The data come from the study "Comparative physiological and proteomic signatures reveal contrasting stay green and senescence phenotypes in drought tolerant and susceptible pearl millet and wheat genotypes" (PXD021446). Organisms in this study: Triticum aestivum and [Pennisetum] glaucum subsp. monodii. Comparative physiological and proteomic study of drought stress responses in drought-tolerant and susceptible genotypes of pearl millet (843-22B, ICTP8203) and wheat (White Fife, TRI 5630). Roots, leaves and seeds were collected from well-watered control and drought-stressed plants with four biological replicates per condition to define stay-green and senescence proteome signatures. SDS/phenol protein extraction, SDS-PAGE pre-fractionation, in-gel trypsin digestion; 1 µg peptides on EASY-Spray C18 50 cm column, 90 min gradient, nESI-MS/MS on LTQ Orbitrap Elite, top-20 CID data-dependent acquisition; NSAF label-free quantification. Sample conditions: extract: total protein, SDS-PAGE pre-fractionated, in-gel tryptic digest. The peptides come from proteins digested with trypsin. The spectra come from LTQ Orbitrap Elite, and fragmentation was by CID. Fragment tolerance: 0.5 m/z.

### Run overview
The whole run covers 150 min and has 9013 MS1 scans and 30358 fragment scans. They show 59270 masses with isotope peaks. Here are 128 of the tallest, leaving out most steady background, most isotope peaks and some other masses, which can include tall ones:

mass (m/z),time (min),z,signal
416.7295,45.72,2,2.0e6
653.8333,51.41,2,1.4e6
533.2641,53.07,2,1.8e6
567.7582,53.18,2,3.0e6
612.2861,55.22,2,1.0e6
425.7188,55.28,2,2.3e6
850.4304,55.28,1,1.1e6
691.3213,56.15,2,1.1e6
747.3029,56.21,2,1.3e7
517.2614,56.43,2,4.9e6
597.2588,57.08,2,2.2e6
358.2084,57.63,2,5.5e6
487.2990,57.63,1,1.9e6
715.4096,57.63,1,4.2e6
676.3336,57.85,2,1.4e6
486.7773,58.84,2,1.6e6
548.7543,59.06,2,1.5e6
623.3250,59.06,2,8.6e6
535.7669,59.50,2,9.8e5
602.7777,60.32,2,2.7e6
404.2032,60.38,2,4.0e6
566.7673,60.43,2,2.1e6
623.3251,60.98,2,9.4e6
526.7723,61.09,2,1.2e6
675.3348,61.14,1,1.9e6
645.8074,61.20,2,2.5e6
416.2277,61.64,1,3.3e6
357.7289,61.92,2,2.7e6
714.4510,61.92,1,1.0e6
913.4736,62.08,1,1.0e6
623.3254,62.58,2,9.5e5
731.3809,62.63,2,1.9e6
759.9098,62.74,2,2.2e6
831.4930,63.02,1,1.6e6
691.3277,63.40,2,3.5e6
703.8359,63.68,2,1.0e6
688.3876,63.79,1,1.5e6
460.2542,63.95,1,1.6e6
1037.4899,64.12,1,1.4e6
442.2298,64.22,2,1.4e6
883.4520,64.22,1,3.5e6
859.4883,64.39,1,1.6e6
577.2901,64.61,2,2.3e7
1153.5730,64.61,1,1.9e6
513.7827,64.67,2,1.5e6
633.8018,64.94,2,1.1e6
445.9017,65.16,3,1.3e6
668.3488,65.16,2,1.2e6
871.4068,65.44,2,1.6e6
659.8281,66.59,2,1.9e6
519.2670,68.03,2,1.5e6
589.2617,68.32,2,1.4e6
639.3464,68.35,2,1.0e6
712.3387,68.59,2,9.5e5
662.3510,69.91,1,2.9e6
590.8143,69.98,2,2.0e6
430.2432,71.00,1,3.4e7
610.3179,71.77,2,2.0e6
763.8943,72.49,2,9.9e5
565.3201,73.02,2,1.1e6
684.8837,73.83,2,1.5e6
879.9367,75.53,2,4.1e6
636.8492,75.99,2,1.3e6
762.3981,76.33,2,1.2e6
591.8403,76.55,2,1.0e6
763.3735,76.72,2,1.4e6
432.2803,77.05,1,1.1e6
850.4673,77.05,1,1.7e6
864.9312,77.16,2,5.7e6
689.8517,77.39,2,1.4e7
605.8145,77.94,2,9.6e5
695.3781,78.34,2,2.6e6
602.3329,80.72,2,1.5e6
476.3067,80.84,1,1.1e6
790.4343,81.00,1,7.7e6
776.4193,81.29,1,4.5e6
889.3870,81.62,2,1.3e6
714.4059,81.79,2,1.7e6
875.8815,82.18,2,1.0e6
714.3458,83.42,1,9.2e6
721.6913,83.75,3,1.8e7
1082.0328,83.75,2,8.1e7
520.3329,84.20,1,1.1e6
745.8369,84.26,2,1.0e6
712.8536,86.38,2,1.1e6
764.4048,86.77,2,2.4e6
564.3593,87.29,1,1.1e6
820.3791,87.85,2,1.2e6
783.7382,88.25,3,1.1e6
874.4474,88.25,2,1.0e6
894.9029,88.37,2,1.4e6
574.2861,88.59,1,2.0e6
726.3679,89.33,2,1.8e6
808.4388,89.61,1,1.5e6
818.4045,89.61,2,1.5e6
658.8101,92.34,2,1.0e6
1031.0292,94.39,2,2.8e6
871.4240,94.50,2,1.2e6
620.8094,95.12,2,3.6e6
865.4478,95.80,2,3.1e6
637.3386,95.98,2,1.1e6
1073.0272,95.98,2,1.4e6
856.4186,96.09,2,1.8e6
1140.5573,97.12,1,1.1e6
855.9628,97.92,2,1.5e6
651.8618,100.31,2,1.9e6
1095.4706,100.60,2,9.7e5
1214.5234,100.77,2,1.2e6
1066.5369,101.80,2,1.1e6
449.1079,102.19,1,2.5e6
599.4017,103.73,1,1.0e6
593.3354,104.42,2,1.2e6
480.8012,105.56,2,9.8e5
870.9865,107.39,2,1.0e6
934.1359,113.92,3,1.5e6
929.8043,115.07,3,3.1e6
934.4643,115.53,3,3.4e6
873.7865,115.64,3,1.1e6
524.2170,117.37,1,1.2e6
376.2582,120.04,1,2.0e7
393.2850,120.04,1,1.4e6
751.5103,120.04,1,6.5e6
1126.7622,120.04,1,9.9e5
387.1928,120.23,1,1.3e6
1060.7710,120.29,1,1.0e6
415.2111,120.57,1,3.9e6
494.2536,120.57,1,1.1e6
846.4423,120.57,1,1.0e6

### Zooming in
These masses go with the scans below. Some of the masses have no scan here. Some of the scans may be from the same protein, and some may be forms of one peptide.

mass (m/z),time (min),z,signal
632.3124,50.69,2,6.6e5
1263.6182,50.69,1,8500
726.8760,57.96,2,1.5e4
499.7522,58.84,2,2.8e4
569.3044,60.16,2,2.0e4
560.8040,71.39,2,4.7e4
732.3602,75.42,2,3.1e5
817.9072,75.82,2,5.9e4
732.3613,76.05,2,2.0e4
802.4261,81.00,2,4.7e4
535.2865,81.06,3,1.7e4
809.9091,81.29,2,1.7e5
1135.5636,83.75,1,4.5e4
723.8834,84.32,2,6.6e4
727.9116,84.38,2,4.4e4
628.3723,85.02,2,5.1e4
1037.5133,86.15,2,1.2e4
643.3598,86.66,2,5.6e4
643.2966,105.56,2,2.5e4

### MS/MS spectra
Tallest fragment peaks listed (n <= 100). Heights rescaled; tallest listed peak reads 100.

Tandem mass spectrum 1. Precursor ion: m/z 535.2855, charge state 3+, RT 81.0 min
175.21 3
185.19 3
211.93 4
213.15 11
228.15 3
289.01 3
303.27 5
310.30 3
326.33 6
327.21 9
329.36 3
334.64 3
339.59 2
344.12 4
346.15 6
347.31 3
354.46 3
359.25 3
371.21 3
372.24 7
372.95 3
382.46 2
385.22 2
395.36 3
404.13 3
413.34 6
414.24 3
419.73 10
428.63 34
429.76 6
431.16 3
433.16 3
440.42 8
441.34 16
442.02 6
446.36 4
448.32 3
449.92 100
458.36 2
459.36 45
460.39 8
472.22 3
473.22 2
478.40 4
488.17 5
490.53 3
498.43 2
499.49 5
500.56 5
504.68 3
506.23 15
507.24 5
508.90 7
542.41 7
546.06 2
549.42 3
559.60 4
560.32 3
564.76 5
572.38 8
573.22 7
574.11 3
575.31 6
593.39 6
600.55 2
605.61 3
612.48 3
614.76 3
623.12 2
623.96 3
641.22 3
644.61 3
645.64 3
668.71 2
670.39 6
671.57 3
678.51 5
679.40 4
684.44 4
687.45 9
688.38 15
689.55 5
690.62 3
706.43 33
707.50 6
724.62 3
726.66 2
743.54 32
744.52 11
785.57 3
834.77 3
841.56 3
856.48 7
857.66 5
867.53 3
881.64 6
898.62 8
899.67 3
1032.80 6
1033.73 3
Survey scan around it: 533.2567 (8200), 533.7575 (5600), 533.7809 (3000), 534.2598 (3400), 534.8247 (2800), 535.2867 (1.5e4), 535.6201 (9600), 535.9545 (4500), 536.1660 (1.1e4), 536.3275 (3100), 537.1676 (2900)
Marked peaks: 175.21: y1, 459.36: y3, 572.38: y4, 687.45: y5, 898.62: y7, 449.92: y7^2+, 506.23: b4, 593.39: b5, 706.43: b6, 688.38: b6-H2O, 441.34: y3-H2O or y7-NH3^2+, 460.39: y3 M+1, 507.24: b4 M+1, 689.55: b6-H2O M+1, 707.50: b6 M+1, 899.67: y7 M+1
Suggested sequence: FTEQSLPNDLLK(carb)R, fairly high
Protein: Lipoxygenase (LOC123127914, A0A3B5YXT0, Triticum aestivum)

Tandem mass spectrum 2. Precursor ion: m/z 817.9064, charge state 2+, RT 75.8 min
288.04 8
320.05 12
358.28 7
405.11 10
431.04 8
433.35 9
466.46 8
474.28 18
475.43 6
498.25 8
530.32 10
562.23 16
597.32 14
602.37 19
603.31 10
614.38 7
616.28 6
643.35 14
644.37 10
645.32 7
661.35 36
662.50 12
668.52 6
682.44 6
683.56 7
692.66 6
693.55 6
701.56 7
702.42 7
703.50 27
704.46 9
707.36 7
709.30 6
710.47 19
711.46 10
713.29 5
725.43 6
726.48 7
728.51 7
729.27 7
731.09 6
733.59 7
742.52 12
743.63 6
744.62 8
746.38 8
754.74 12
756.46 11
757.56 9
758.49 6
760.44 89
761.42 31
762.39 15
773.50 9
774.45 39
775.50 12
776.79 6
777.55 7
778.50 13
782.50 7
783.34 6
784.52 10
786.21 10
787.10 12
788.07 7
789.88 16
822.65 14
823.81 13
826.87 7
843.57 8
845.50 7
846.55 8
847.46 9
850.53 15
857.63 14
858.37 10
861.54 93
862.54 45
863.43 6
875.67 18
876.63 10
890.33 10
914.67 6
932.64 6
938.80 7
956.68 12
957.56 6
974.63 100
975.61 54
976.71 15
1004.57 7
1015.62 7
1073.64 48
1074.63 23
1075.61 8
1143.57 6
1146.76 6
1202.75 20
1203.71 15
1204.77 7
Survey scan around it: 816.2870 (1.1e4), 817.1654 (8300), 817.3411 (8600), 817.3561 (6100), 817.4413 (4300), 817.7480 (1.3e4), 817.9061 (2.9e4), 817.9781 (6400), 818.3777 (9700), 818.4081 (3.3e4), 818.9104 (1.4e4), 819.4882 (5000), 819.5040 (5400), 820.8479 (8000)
Marked peaks: 474.28: y4, 602.37: y5, 703.50: y6, 760.44: y7, 861.54: y8, 974.63: y9, 1073.64: y10, 1202.75: y11, 320.05: b3, 433.35: b4, 562.23: b5, 661.35: b6, 774.45: b7, 932.64: b9, 843.57: y8-H2O, 643.35: b6-H2O, 756.46: b7-H2O, 1015.62: b10-H2O, 1143.57: b11-H2O, 847.46: a8, 475.43: y4 M+1, 662.50: b6 M+1, 704.46: y6 M+1, 761.42: y7 M+1, 775.50: b7 M+1, 862.54: y8 M+1, 975.61: y9 M+1, 1074.63: y10 M+1, 1203.71: y11 M+1
Suggested sequence: M(ox)GDIEVLTGTQGEIR, high
Protein: Peroxidase (LOC123162590, A0A3B6SHD7, Triticum aestivum)

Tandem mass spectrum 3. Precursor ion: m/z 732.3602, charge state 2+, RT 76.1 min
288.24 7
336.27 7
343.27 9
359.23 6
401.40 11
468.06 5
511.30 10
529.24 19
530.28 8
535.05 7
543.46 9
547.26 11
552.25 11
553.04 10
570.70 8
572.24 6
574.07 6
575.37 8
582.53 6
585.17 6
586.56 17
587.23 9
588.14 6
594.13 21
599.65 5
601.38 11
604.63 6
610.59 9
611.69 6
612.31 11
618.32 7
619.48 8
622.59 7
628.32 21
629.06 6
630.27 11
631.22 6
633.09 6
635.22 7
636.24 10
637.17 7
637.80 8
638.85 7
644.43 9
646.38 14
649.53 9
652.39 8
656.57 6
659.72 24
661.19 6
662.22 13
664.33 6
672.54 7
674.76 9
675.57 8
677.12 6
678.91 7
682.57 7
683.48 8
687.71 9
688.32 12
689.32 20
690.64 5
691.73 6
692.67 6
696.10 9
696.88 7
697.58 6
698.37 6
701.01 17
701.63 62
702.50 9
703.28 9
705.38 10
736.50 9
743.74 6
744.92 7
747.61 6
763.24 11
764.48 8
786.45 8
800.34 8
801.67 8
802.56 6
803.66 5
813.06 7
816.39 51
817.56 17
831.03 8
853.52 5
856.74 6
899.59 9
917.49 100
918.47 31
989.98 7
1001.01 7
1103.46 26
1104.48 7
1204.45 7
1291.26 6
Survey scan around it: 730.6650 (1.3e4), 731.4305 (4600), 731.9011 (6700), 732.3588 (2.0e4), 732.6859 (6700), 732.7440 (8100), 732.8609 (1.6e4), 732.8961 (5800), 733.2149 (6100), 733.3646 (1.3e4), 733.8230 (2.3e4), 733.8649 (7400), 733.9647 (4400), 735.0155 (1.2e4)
Marked peaks: 288.24: y2, 401.40: y3, 586.56: y5, 701.63: y6, 816.39: y7, 917.49: y8, 1103.46: y9, 552.25: y9^2+, 1204.45: y10, 646.38: y11^2+, 547.26: b5, 763.24: b7, 511.30: y4-H2O, 343.27: b4-H2O, 630.27: b6-H2O, 529.24: y4 or b5-H2O, 702.50: y6 M+1, 817.56: y7 M+1, 918.47: y8 M+1, 1104.48: y9 M+1
Suggested sequence: ATSTWTDDGQLLR, high
Protein: Lipoxygenase (LOC123127914, A0A3B5YXT0, Triticum aestivum)

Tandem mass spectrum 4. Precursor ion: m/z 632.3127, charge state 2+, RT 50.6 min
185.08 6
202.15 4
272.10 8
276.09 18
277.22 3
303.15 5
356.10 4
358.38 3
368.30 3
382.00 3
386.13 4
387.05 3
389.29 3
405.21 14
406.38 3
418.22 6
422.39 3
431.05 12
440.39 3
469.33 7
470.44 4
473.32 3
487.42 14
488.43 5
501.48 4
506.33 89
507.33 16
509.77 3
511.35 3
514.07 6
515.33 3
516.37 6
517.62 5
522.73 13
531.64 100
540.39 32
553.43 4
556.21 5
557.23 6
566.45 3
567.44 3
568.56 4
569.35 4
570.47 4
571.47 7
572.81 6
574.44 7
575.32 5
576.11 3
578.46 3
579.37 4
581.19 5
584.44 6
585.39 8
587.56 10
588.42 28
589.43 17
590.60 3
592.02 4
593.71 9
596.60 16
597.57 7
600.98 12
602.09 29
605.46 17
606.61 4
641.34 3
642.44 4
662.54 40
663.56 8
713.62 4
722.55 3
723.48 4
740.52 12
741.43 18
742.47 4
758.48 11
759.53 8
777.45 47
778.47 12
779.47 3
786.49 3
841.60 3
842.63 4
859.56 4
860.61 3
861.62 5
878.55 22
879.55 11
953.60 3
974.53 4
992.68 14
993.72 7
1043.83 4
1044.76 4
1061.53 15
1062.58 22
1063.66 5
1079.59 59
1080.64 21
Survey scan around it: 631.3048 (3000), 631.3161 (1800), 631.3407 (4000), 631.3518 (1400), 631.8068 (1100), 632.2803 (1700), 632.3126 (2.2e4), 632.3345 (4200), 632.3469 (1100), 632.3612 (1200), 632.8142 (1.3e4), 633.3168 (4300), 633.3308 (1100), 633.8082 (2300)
Marked peaks: 276.09: y2, 405.21: y3, 506.33: y4, 605.46: y5, 662.54: y6, 777.45: y7, 878.55: y8, 992.68: y9, 1079.59: y10, 540.39: y10^2+, 185.08: b2, 272.10: b3, 487.42: b5, 758.48: b8, 859.56: b9, 974.53: y9-H2O, 1062.58: y10-NH3, 368.30: b4-H2O, 469.33: b5-H2O, 584.44: b6-H2O, 585.39: b6-NH3, 641.34: b7-H2O, 642.44: b7-NH3, 740.52: b8-H2O, 741.43: b8-NH3, 358.38: a4, 1061.53: y10-H2O or a11, 406.38: y3 M+1, 507.33: y4 M+1, 606.61: y5 M+1, 663.56: y6 M+1, 742.47: b8-NH3 M+1, 778.47: y7 M+1, 879.55: y8 M+1, 993.72: y9 M+1, 1063.66: y10-NH3 M+1, 1080.64: y10 M+1
Suggested sequence: AISNTDGVTETR, high
Protein: Lipoxygenase (LOC123127914, A0A3B5YXT0, Triticum aestivum)

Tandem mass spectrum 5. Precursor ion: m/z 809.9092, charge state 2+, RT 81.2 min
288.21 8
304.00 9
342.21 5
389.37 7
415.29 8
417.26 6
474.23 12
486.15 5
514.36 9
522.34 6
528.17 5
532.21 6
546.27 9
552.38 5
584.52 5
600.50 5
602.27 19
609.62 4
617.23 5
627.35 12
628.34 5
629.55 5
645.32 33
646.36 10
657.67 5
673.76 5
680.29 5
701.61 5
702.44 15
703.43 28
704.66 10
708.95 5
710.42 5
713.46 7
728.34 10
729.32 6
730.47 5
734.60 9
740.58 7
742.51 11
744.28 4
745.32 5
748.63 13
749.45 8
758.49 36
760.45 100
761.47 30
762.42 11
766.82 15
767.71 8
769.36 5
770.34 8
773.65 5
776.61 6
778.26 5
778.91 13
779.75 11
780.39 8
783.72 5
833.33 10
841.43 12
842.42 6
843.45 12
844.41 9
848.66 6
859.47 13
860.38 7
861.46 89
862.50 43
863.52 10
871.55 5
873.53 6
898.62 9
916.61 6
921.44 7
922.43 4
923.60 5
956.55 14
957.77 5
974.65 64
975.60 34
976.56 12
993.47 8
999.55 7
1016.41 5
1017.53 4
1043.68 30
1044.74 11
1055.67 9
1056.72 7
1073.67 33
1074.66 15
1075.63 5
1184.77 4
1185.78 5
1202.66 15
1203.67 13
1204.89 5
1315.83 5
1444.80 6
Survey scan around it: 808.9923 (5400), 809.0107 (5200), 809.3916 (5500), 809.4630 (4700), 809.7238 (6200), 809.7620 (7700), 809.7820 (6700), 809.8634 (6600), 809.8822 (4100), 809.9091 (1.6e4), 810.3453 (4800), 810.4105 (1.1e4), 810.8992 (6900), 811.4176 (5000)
Relative to scan 2, the neutral mass is about 15.99 Da lighter. Shared peaks include that scan's y4, y6, y7, y8, y9 and y10. Shifted by that mass: scan 2's b3 to 304.00, b5 to 546.27, b6 to 645.32, b7 to 758.49, b9 to 916.61.
Marked peaks: 288.21: y2, 474.23: y4, 703.43: y6, 760.45: y7, 861.46: y8, 974.65: y9, 1073.67: y10, 1315.83: y12, 304.00: b3, 546.27: b5, 645.32: b6, 758.49: b7, 859.47: b8, 916.61: b9, 1017.53: b10, 1444.80: b14, 742.51: y7-H2O, 843.45: y8-H2O, 956.55: y9-H2O, 1055.67: y10-H2O, 528.17: b5-H2O, 627.35: b6-H2O, 841.43: b8-H2O, 999.55: b10-H2O, 602.27: y5 or y11^2+, 1202.66: y11 or b12, 646.36: b6 M+1, 761.47: y7 M+1, 842.42: b8-H2O M+1, 860.38: b8 M+1, 862.50: y8 M+1, 975.60: y9 M+1, 1074.66: y10 M+1
Suggested sequence: MGDIEVLTGTQGEIR, high
Protein: Peroxidase (LOC123162590, A0A3B6SHD7, Triticum aestivum)

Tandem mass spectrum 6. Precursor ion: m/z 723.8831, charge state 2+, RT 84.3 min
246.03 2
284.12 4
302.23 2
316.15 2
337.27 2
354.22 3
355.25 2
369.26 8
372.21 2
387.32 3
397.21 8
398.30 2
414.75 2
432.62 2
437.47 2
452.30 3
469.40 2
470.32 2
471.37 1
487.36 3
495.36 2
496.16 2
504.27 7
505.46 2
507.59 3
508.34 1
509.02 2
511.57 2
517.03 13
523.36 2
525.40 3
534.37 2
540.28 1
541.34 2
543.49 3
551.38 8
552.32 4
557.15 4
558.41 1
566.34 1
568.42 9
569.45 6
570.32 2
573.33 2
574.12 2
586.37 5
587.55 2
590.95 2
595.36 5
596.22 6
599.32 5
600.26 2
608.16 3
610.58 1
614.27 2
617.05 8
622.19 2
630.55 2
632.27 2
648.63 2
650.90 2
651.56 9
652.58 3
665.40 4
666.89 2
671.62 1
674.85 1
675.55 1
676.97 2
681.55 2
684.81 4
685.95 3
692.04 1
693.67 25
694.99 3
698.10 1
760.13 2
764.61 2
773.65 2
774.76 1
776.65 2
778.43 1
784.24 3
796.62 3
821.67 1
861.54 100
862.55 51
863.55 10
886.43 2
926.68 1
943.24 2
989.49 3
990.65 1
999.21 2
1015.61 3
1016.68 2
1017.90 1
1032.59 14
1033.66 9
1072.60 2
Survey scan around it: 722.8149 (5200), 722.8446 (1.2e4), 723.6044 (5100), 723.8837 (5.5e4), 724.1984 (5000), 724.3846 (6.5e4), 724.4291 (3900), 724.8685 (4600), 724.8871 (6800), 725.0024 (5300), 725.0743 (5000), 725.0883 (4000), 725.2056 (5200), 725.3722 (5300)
Marked peaks: 504.27: y4, 861.54: y7, 1032.59: y8, 517.03: y8^2+, 617.05: y10^2+, 302.23: b3, 586.37: b5, 796.62: b7, 1015.61: y8-NH3, 284.12: b3-H2O, 397.21: b4-H2O, 568.42: b5-H2O, 665.40: b6-H2O, 387.32: a4, 398.30: b4-H2O M+1, 505.46: y4 M+1, 587.55: b5 M+1, 862.55: y7 M+1, 1016.68: y8-NH3 M+1, 1033.66: y8 M+1
Suggested sequence: VDSIK(carb)PLFEEAR, fairly high
Protein: Peptidase S9 prolyl oligopeptidase catalytic domain-containing protein (LOC123164948, A0A3B6TL76, Triticum aestivum)

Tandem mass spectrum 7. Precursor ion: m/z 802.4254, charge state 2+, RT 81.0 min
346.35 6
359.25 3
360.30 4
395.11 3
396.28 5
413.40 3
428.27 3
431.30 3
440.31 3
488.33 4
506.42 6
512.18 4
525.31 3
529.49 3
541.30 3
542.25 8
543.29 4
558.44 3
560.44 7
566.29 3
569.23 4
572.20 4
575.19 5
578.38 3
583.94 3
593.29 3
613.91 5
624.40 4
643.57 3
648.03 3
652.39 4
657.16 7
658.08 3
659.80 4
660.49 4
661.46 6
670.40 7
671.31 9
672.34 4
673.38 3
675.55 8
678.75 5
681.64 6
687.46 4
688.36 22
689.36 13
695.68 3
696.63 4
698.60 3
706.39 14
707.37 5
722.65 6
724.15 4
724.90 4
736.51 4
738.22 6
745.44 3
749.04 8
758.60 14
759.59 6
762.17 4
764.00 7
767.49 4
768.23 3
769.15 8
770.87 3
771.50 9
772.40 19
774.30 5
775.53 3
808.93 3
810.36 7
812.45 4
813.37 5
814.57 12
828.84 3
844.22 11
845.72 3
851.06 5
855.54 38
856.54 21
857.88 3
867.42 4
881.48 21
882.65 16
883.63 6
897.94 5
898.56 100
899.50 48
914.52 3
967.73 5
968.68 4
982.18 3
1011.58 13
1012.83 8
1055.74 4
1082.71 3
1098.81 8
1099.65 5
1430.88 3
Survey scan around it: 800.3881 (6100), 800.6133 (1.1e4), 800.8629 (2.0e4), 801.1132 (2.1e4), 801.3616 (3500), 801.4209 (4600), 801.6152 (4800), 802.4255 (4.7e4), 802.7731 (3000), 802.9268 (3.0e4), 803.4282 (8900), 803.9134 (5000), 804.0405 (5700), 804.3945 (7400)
The same neutral mass as scan 1, in a different charge state and at about the same time. Recurring here: that scan's b5, b6, y5 and y7.
Marked peaks: 346.35: y2, 687.46: y5, 898.56: y7, 1011.58: y8, 1098.81: y9, 593.29: b5, 706.39: b6, 881.48: y7-NH3, 360.30: b3-H2O, 488.33: b4-H2O, 575.19: b5-H2O, 688.36: b6-H2O, 707.37: b6 M+1, 899.50: y7 M+1, 1099.65: y9 M+1
Suggested sequence: FTEQSLPNDLLK(carb)R, fairly high
Protein: Lipoxygenase (LOC123127914, A0A3B5YXT0, Triticum aestivum)

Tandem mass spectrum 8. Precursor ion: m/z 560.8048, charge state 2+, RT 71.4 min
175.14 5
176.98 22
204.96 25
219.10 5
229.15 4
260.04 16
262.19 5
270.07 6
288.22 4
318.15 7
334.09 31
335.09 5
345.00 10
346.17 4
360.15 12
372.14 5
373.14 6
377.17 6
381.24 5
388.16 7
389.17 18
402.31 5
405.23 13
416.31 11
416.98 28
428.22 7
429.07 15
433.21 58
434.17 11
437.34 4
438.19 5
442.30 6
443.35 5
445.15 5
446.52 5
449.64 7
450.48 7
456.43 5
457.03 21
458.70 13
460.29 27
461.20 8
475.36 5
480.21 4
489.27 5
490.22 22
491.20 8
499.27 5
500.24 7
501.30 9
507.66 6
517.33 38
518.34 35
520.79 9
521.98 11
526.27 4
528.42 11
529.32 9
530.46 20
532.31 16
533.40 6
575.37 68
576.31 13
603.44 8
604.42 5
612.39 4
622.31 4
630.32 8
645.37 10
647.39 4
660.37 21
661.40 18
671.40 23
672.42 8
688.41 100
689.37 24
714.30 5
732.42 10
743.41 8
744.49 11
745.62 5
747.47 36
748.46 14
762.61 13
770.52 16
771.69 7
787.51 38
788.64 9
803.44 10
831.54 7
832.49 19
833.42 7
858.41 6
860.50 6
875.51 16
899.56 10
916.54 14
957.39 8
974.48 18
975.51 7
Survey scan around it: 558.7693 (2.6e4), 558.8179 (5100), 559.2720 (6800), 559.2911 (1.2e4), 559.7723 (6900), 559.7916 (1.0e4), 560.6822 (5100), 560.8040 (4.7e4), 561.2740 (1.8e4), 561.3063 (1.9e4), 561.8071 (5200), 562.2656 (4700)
Marked peaks: 318.15: y2, 389.17: y3, 460.29: y4, 575.37: y5, 688.41: y6, 345.00: y6^2+, 787.51: y7, 916.54: y8, 532.31: y9^2+, 204.96: b2, 334.09: b3, 433.21: b4, 732.42: b7, 803.44: b8, 974.48: b9, 442.30: y4-H2O, 671.40: y6-NH3, 714.30: b7-H2O, 957.39: b9-NH3, 405.23: a4, 434.17: b4 M+1, 461.20: y4 M+1, 576.31: y5 M+1, 672.42: y6-NH3 M+1, 689.37: y6 M+1, 788.64: y7 M+1, 975.51: b9 M+1
Suggested sequence: GFEVIDAAK(carb)K, fairly high
Protein: Peroxidase (LOC123162590, A0A3B6SHD7, Triticum aestivum)

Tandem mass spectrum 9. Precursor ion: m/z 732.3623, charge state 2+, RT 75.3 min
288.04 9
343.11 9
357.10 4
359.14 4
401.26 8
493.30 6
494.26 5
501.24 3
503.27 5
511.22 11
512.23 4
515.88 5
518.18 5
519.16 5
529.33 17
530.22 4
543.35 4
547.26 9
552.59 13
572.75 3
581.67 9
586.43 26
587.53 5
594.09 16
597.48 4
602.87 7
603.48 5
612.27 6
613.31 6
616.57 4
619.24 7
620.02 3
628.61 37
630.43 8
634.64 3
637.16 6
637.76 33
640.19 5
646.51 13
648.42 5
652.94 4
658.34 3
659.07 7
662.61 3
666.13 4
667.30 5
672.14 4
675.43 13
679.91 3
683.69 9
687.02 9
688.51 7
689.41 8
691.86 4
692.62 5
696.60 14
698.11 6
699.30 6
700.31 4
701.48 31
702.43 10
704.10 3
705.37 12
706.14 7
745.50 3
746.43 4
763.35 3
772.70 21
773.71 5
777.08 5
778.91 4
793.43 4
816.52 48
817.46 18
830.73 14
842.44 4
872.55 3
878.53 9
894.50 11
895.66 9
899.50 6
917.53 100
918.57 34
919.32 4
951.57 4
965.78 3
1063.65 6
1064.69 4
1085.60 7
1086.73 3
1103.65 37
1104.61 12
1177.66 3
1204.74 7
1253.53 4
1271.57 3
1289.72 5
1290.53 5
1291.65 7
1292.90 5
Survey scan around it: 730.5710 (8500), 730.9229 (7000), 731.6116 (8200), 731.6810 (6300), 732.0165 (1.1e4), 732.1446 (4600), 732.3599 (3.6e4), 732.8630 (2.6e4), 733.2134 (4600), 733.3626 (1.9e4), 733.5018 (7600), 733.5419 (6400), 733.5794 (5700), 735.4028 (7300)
Same precursor as scan 3. The peaks in common include scan 3's y5, y6, y7, y8, y9, y9^2+, y10 and y11^2+.
Marked peaks: 401.26: y3, 586.43: y5, 701.48: y6, 816.52: y7, 917.53: y8, 1103.65: y9, 552.59: y9^2+, 1204.74: y10, 1291.65: y11, 646.51: y11^2+, 547.26: b5, 648.42: b6, 763.35: b7, 878.53: b8, 1289.72: b12, 899.50: y8-H2O, 1085.60: y9-H2O, 594.09: y10-H2O^2+, 343.11: b4-H2O, 630.43: b6-H2O, 1271.57: b12-H2O, 529.33: b5-H2O or y4, 587.53: y5 M+1, 702.43: y6 M+1, 817.46: y7 M+1, 918.57: y8 M+1, 1086.73: y9-H2O M+1, 1104.61: y9 M+1
Suggested sequence: ATSTWTDDGQLLR, high
Protein: Lipoxygenase (LOC123127914, A0A3B5YXT0, Triticum aestivum)

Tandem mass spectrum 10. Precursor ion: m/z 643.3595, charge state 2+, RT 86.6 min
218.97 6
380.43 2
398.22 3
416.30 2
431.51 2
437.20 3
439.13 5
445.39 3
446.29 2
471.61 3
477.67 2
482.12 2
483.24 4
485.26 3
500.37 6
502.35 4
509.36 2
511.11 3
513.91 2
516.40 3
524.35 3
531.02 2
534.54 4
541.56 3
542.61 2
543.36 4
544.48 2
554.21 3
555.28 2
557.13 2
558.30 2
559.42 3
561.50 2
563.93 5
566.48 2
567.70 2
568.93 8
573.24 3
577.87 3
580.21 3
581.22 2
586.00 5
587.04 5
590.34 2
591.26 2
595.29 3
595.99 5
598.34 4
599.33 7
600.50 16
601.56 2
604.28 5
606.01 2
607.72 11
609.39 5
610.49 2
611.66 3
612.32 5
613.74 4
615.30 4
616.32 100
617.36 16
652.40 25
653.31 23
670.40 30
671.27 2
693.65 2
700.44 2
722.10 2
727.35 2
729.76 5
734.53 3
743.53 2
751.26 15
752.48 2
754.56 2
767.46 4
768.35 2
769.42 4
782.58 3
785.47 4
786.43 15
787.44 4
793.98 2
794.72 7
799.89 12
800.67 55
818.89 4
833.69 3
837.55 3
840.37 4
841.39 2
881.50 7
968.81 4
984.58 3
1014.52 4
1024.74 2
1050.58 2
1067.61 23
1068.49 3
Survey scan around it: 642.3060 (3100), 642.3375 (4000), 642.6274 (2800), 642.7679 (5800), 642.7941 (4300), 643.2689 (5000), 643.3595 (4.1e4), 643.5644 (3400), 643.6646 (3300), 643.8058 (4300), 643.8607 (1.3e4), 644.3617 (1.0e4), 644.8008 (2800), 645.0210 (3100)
Marked peaks: 616.32: y6, 786.43: y8, 1014.52: y10, 500.37: b5, 670.40: b7, 767.46: b8, 881.50: b9, 1067.61: b11, 598.34: y6-H2O, 599.33: y6-NH3, 769.42: y8-NH3, 483.24: b5-NH3, 652.40: b7-H2O, 1050.58: b11-NH3, 568.93: b12-H2O^2+, 617.36: y6 M+1, 671.27: b7 M+1, 787.44: y8 M+1, 1068.49: b11 M+1
Suggested sequence: GLTGK(carb)GIPNSVSI, fairly high
Protein: Lipoxygenase (LOC123127914, A0A3B5YXT0, Triticum aestivum)

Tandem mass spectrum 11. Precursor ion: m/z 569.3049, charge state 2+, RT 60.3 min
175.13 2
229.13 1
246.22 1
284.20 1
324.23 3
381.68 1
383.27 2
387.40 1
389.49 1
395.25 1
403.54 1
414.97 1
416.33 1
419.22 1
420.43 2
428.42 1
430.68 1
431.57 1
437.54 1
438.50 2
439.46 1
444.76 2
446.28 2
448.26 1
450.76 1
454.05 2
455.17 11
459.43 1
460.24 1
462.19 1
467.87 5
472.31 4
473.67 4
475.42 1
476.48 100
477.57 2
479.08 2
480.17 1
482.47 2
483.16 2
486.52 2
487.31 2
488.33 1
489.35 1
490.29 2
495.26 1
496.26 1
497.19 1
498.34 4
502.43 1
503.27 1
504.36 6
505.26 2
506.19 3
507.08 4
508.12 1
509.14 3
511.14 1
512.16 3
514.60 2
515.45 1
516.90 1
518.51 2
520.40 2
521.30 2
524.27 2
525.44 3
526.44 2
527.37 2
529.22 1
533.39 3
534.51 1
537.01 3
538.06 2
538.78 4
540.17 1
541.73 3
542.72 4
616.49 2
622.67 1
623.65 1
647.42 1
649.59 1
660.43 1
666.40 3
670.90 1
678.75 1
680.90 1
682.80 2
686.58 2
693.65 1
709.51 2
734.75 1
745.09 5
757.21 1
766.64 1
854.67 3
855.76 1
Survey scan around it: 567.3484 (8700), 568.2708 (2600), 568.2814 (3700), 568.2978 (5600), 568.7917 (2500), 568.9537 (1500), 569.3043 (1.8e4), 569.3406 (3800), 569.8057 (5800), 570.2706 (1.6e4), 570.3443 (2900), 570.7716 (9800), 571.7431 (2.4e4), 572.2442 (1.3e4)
Marked peaks: 472.31: y4, 854.67: y7, 476.48: y8^2+, 666.40: b6, 455.17: y4-NH3, 855.76: y7 M+1
Suggested sequence: DAPPNK(carb)PSLR, medium
Protein: Peroxidase (LOC123162590, A0A3B6SHD7, Triticum aestivum), if the peptide is right

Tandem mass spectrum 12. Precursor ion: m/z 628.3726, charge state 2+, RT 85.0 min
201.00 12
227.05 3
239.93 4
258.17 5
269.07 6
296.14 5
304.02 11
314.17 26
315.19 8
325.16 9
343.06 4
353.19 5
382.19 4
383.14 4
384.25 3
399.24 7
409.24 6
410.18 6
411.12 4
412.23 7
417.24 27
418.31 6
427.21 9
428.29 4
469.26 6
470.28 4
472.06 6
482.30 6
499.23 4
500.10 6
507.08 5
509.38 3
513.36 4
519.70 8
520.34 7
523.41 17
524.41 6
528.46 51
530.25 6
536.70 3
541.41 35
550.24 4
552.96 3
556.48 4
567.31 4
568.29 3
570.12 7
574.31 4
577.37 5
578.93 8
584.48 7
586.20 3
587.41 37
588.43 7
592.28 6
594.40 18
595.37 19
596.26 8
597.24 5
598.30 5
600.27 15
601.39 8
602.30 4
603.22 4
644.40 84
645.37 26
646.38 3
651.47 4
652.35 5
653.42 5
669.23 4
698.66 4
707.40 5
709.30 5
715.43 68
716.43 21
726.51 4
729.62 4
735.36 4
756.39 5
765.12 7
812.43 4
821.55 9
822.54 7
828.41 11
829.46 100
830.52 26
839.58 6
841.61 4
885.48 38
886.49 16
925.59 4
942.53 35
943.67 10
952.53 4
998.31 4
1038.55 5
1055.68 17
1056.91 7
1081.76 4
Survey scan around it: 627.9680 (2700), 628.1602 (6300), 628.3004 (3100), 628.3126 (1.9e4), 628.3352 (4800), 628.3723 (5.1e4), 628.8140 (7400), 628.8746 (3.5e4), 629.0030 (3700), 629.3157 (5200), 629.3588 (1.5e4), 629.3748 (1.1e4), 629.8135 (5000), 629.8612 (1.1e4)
Marked peaks: 417.24: y3, 530.25: y4, 587.41: y5, 644.40: y6, 715.43: y7, 829.46: y8, 942.53: y9, 1055.68: y10, 528.46: y10^2+, 201.00: b2, 314.17: b3, 427.21: b4, 541.41: b5, 726.51: b8, 839.58: b9, 952.53: b10, 1081.76: b11, 812.43: y8-NH3, 1038.55: y10-NH3, 296.14: b3-H2O, 409.24: b4-H2O, 523.41: b5-H2O, 594.40: b6-H2O, 595.37: b6-NH3, 651.47: b7-H2O, 652.35: b7-NH3, 821.55: b9-H2O, 418.31: y3 M+1, 588.43: y5 M+1, 596.26: b6-NH3 M+1, 645.37: y6 M+1, 716.43: y7 M+1, 830.52: y8 M+1, 943.67: y9 M+1
Suggested sequence: SILLNAGGILER, high
Protein: Lipoxygenase (LOC123127914, A0A3B5YXT0, Triticum aestivum)

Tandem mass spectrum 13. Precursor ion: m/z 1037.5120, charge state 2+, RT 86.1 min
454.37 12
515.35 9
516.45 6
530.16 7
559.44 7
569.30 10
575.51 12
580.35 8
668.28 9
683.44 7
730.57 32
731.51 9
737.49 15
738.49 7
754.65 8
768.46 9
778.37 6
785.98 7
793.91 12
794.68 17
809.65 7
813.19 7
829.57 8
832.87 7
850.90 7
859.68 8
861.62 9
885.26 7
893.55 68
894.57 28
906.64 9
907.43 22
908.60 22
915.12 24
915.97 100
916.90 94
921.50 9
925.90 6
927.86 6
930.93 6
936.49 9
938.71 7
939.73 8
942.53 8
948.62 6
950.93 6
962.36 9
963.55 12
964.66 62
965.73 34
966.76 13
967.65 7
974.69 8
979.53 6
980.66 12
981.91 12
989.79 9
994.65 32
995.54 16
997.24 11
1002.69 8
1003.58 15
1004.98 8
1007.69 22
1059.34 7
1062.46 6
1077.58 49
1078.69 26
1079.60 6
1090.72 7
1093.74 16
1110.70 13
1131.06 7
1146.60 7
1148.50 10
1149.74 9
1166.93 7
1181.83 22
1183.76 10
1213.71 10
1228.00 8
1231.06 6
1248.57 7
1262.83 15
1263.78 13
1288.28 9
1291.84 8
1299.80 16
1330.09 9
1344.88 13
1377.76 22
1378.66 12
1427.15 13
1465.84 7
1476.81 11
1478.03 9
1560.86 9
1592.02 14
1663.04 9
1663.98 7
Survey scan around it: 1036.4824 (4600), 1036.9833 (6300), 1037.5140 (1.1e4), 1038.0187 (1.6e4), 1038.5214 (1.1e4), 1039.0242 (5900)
Marked peaks: 515.35: y4, 730.57: y6, 893.55: y7, 964.66: y8, 1077.58: y9, 1262.83: y11, 1377.76: y12, 1476.81: y13, 1592.02: y14, 1663.04: y15, 915.97: y17^2+, 1110.70: b11, 1181.83: b12, 1344.88: b13, 580.35: b6-H2O, 908.60: b9-H2O, 979.53: b10-H2O, 1093.74: b11-NH3, 980.66: y18^2+ or b10-NH3, 731.51: y6 M+1, 894.57: y7 M+1, 965.73: y8 M+1, 1078.69: y9 M+1, 1263.78: y11 M+1, 1378.66: y12 M+1, 1663.98: y15 M+1
Suggested sequence: NEPAADVDNALAYNTNLIR, high
Protein: glucan endo-1,3-beta-D-glucosidase (CAMPLR22A2D_LOCUS1834, A0A9R1JFI6, Triticum aestivum)

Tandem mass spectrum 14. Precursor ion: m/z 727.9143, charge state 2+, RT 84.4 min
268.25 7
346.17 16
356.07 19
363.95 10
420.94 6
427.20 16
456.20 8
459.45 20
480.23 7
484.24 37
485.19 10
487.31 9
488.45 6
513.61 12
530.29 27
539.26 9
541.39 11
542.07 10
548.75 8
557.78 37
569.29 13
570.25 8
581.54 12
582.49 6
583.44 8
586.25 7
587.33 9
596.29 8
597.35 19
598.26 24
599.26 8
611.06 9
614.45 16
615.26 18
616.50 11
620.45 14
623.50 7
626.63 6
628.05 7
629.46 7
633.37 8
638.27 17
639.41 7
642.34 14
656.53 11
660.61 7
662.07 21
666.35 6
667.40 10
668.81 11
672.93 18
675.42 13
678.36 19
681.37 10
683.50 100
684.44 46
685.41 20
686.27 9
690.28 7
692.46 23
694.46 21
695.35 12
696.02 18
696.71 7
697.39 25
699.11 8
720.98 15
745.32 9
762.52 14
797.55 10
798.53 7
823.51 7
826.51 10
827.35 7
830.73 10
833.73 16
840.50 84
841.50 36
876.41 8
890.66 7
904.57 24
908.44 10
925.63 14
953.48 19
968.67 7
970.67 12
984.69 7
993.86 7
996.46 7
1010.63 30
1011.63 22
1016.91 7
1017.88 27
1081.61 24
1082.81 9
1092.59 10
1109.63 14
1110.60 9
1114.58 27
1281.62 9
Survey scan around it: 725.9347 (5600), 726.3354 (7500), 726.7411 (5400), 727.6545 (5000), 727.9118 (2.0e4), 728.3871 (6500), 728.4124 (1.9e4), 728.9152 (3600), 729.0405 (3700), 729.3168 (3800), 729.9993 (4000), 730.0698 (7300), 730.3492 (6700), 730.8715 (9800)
Marked peaks: 530.29: y4, 629.46: y5, 363.95: y6^2+, 840.50: y7, 420.94: y7^2+, 953.48: y8, 1010.63: y9, 1081.61: y10, 541.39: y10^2+, 615.26: b6, 826.51: b8, 996.46: b10, 1109.63: b11, 823.51: y7-NH3, 356.07: b3-H2O, 427.20: b4-H2O, 484.24: b5-H2O, 908.44: b9-NH3, 1092.59: b11-NH3, 587.33: a6, 346.17: y2 or a3, 485.19: b5-H2O M+1, 841.50: y7 M+1, 1011.63: y9 M+1, 1082.81: y10 M+1, 1110.60: b11 M+1
Suggested sequence: EMLAGLNPVAIK(carb)R, fairly high
Protein: Lipoxygenase (LOC123127914, A0A3B5YXT0, Triticum aestivum)

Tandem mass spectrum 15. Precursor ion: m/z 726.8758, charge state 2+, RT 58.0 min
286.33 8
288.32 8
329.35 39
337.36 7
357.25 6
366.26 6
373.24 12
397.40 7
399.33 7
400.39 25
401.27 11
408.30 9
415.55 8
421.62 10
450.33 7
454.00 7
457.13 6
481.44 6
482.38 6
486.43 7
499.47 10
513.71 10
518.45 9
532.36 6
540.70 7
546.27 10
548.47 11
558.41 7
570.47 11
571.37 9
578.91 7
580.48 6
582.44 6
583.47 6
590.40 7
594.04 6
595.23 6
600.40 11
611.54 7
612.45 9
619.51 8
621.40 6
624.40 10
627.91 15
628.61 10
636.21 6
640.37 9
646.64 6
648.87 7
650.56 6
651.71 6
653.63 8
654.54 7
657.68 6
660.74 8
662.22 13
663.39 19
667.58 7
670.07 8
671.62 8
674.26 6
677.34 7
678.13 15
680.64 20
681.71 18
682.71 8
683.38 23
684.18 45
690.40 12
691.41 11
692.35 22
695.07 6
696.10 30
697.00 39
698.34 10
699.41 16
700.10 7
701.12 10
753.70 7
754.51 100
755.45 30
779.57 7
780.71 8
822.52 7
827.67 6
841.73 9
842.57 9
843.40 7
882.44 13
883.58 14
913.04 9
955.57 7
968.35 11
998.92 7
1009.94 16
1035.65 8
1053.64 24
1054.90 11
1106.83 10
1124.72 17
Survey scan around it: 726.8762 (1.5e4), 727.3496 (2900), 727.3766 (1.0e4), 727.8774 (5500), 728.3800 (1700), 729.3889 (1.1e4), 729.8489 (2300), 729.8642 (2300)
Marked peaks: 329.35: y3, 400.39: y4, 570.47: y6, 754.51: y8, 627.91: y14^2+, 571.37: b6, 699.41: b8, 883.58: b10, 1053.64: b12, 1124.72: b13, 481.44: y5-H2O, 1035.65: b12-H2O, 600.40: a7, 499.47: y5 or y11^2+, 755.45: y8 M+1
Suggested sequence: VVAGEDGAPSAVAPGR, high
Protein: protein-tyrosine-phosphatase (LOC123120458, A0A3B6MPN4, Triticum aestivum)

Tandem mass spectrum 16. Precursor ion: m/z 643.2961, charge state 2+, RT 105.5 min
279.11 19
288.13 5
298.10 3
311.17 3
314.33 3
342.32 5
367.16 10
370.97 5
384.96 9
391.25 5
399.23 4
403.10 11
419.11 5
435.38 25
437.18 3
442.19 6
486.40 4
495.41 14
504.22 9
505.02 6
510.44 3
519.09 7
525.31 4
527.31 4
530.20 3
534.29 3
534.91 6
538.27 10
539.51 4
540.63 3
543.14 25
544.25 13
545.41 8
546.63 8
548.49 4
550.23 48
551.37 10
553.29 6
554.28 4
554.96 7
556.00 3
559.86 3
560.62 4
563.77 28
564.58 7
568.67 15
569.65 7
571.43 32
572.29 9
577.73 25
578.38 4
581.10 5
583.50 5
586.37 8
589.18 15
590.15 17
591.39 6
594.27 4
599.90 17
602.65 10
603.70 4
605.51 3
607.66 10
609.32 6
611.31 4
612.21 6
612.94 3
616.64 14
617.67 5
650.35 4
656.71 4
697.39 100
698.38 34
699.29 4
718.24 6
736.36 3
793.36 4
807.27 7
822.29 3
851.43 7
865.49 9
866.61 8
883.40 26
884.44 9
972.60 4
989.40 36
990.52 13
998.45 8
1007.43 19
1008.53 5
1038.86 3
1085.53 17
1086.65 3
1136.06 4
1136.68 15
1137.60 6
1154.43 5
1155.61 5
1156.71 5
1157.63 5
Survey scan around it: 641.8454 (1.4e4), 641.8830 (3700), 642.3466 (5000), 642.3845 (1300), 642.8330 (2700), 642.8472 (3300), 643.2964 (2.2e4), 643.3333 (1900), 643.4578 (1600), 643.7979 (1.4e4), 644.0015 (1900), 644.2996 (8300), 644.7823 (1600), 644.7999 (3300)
Marked peaks: 279.11: y2, 435.38: y3, 550.23: y4, 697.39: y5, 883.40: y6, 998.45: y7, 1085.53: y8, 543.14: y8^2+, 288.13: b3, 403.10: b4, 589.18: b5, 736.36: b6, 851.43: b7, 1007.43: b8, 504.22: b8^2+, 1154.43: b9, 577.73: b9^2+, 718.24: b6-H2O, 989.40: b8-H2O, 551.37: y4 M+1, 698.38: y5 M+1, 884.44: y6 M+1, 990.52: b8-H2O M+1, 1008.53: b8 M+1, 1086.65: y8 M+1, 1155.61: b9 M+1
Suggested sequence: EASDWFDRFL, high
Protein: Peptidase S9 prolyl oligopeptidase catalytic domain-containing protein (LOC123164948, A0A3B6TL76, Triticum aestivum)

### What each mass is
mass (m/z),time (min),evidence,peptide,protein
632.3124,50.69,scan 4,AISNTDGVTETR,Lipoxygenase (A0A3B5YXT0)
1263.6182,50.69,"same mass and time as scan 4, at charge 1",AISNTDGVTETR,Lipoxygenase (A0A3B5YXT0)
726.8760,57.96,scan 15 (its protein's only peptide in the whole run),VVAGEDGAPSAVAPGR,protein-tyrosine-phosphatase (A0A3B6MPN4) (rests on one peptide)
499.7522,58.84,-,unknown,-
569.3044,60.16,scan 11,DAPPNK(carb)PSLR (uncertain),"Peroxidase (A0A3B6SHD7), if the peptide is right"
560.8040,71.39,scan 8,GFEVIDAAK(carb)K,Peroxidase (A0A3B6SHD7)
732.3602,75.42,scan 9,ATSTWTDDGQLLR,Lipoxygenase (A0A3B5YXT0)
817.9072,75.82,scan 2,M(ox)GDIEVLTGTQGEIR,Peroxidase (A0A3B6SHD7)
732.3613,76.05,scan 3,ATSTWTDDGQLLR,Lipoxygenase (A0A3B5YXT0)
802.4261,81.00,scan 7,FTEQSLPNDLLK(carb)R,Lipoxygenase (A0A3B5YXT0)
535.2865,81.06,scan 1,FTEQSLPNDLLK(carb)R,Lipoxygenase (A0A3B5YXT0)
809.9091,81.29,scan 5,MGDIEVLTGTQGEIR,Peroxidase (A0A3B6SHD7)
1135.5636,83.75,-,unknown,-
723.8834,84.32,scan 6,VDSIK(carb)PLFEEAR,Peptidase S9 prolyl oligopeptidase catalytic domain-containing protein (A0A3B6TL76)
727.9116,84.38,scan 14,EMLAGLNPVAIK(carb)R,Lipoxygenase (A0A3B5YXT0)
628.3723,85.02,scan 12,SILLNAGGILER,Lipoxygenase (A0A3B5YXT0)
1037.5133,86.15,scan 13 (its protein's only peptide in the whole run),NEPAADVDNALAYNTNLIR,"glucan endo-1,3-beta-D-glucosidase (A0A9R1JFI6) (rests on one peptide)"
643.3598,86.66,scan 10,GLTGK(carb)GIPNSVSI,Lipoxygenase (A0A3B5YXT0)
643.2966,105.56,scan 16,EASDWFDRFL,Peptidase S9 prolyl oligopeptidase catalytic domain-containing protein (A0A3B6TL76)

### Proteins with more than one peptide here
- Scans 1, 3, 4, 7, 9, 10, 12 and 14: 6 peptides of Lipoxygenase (LOC123127914, A0A3B5YXT0, Triticum aestivum). These scans cover residues 224-235, 358-370, 547-558, 579-591, 771-783 and 832-844 of its 844 residues.
- Scans 2, 5 and 8: 2 peptides of Peroxidase (LOC123162590, A0A3B6SHD7, Triticum aestivum). These scans cover residues 126-135 and 333-347 of its 377 residues. Scan 11 may belong here too.
- Scans 6 and 16: 2 peptides of Peptidase S9 prolyl oligopeptidase catalytic domain-containing protein (LOC123164948, A0A3B6TL76, Triticum aestivum). These scans cover residues 320-331 and 428-437 of its 437 residues.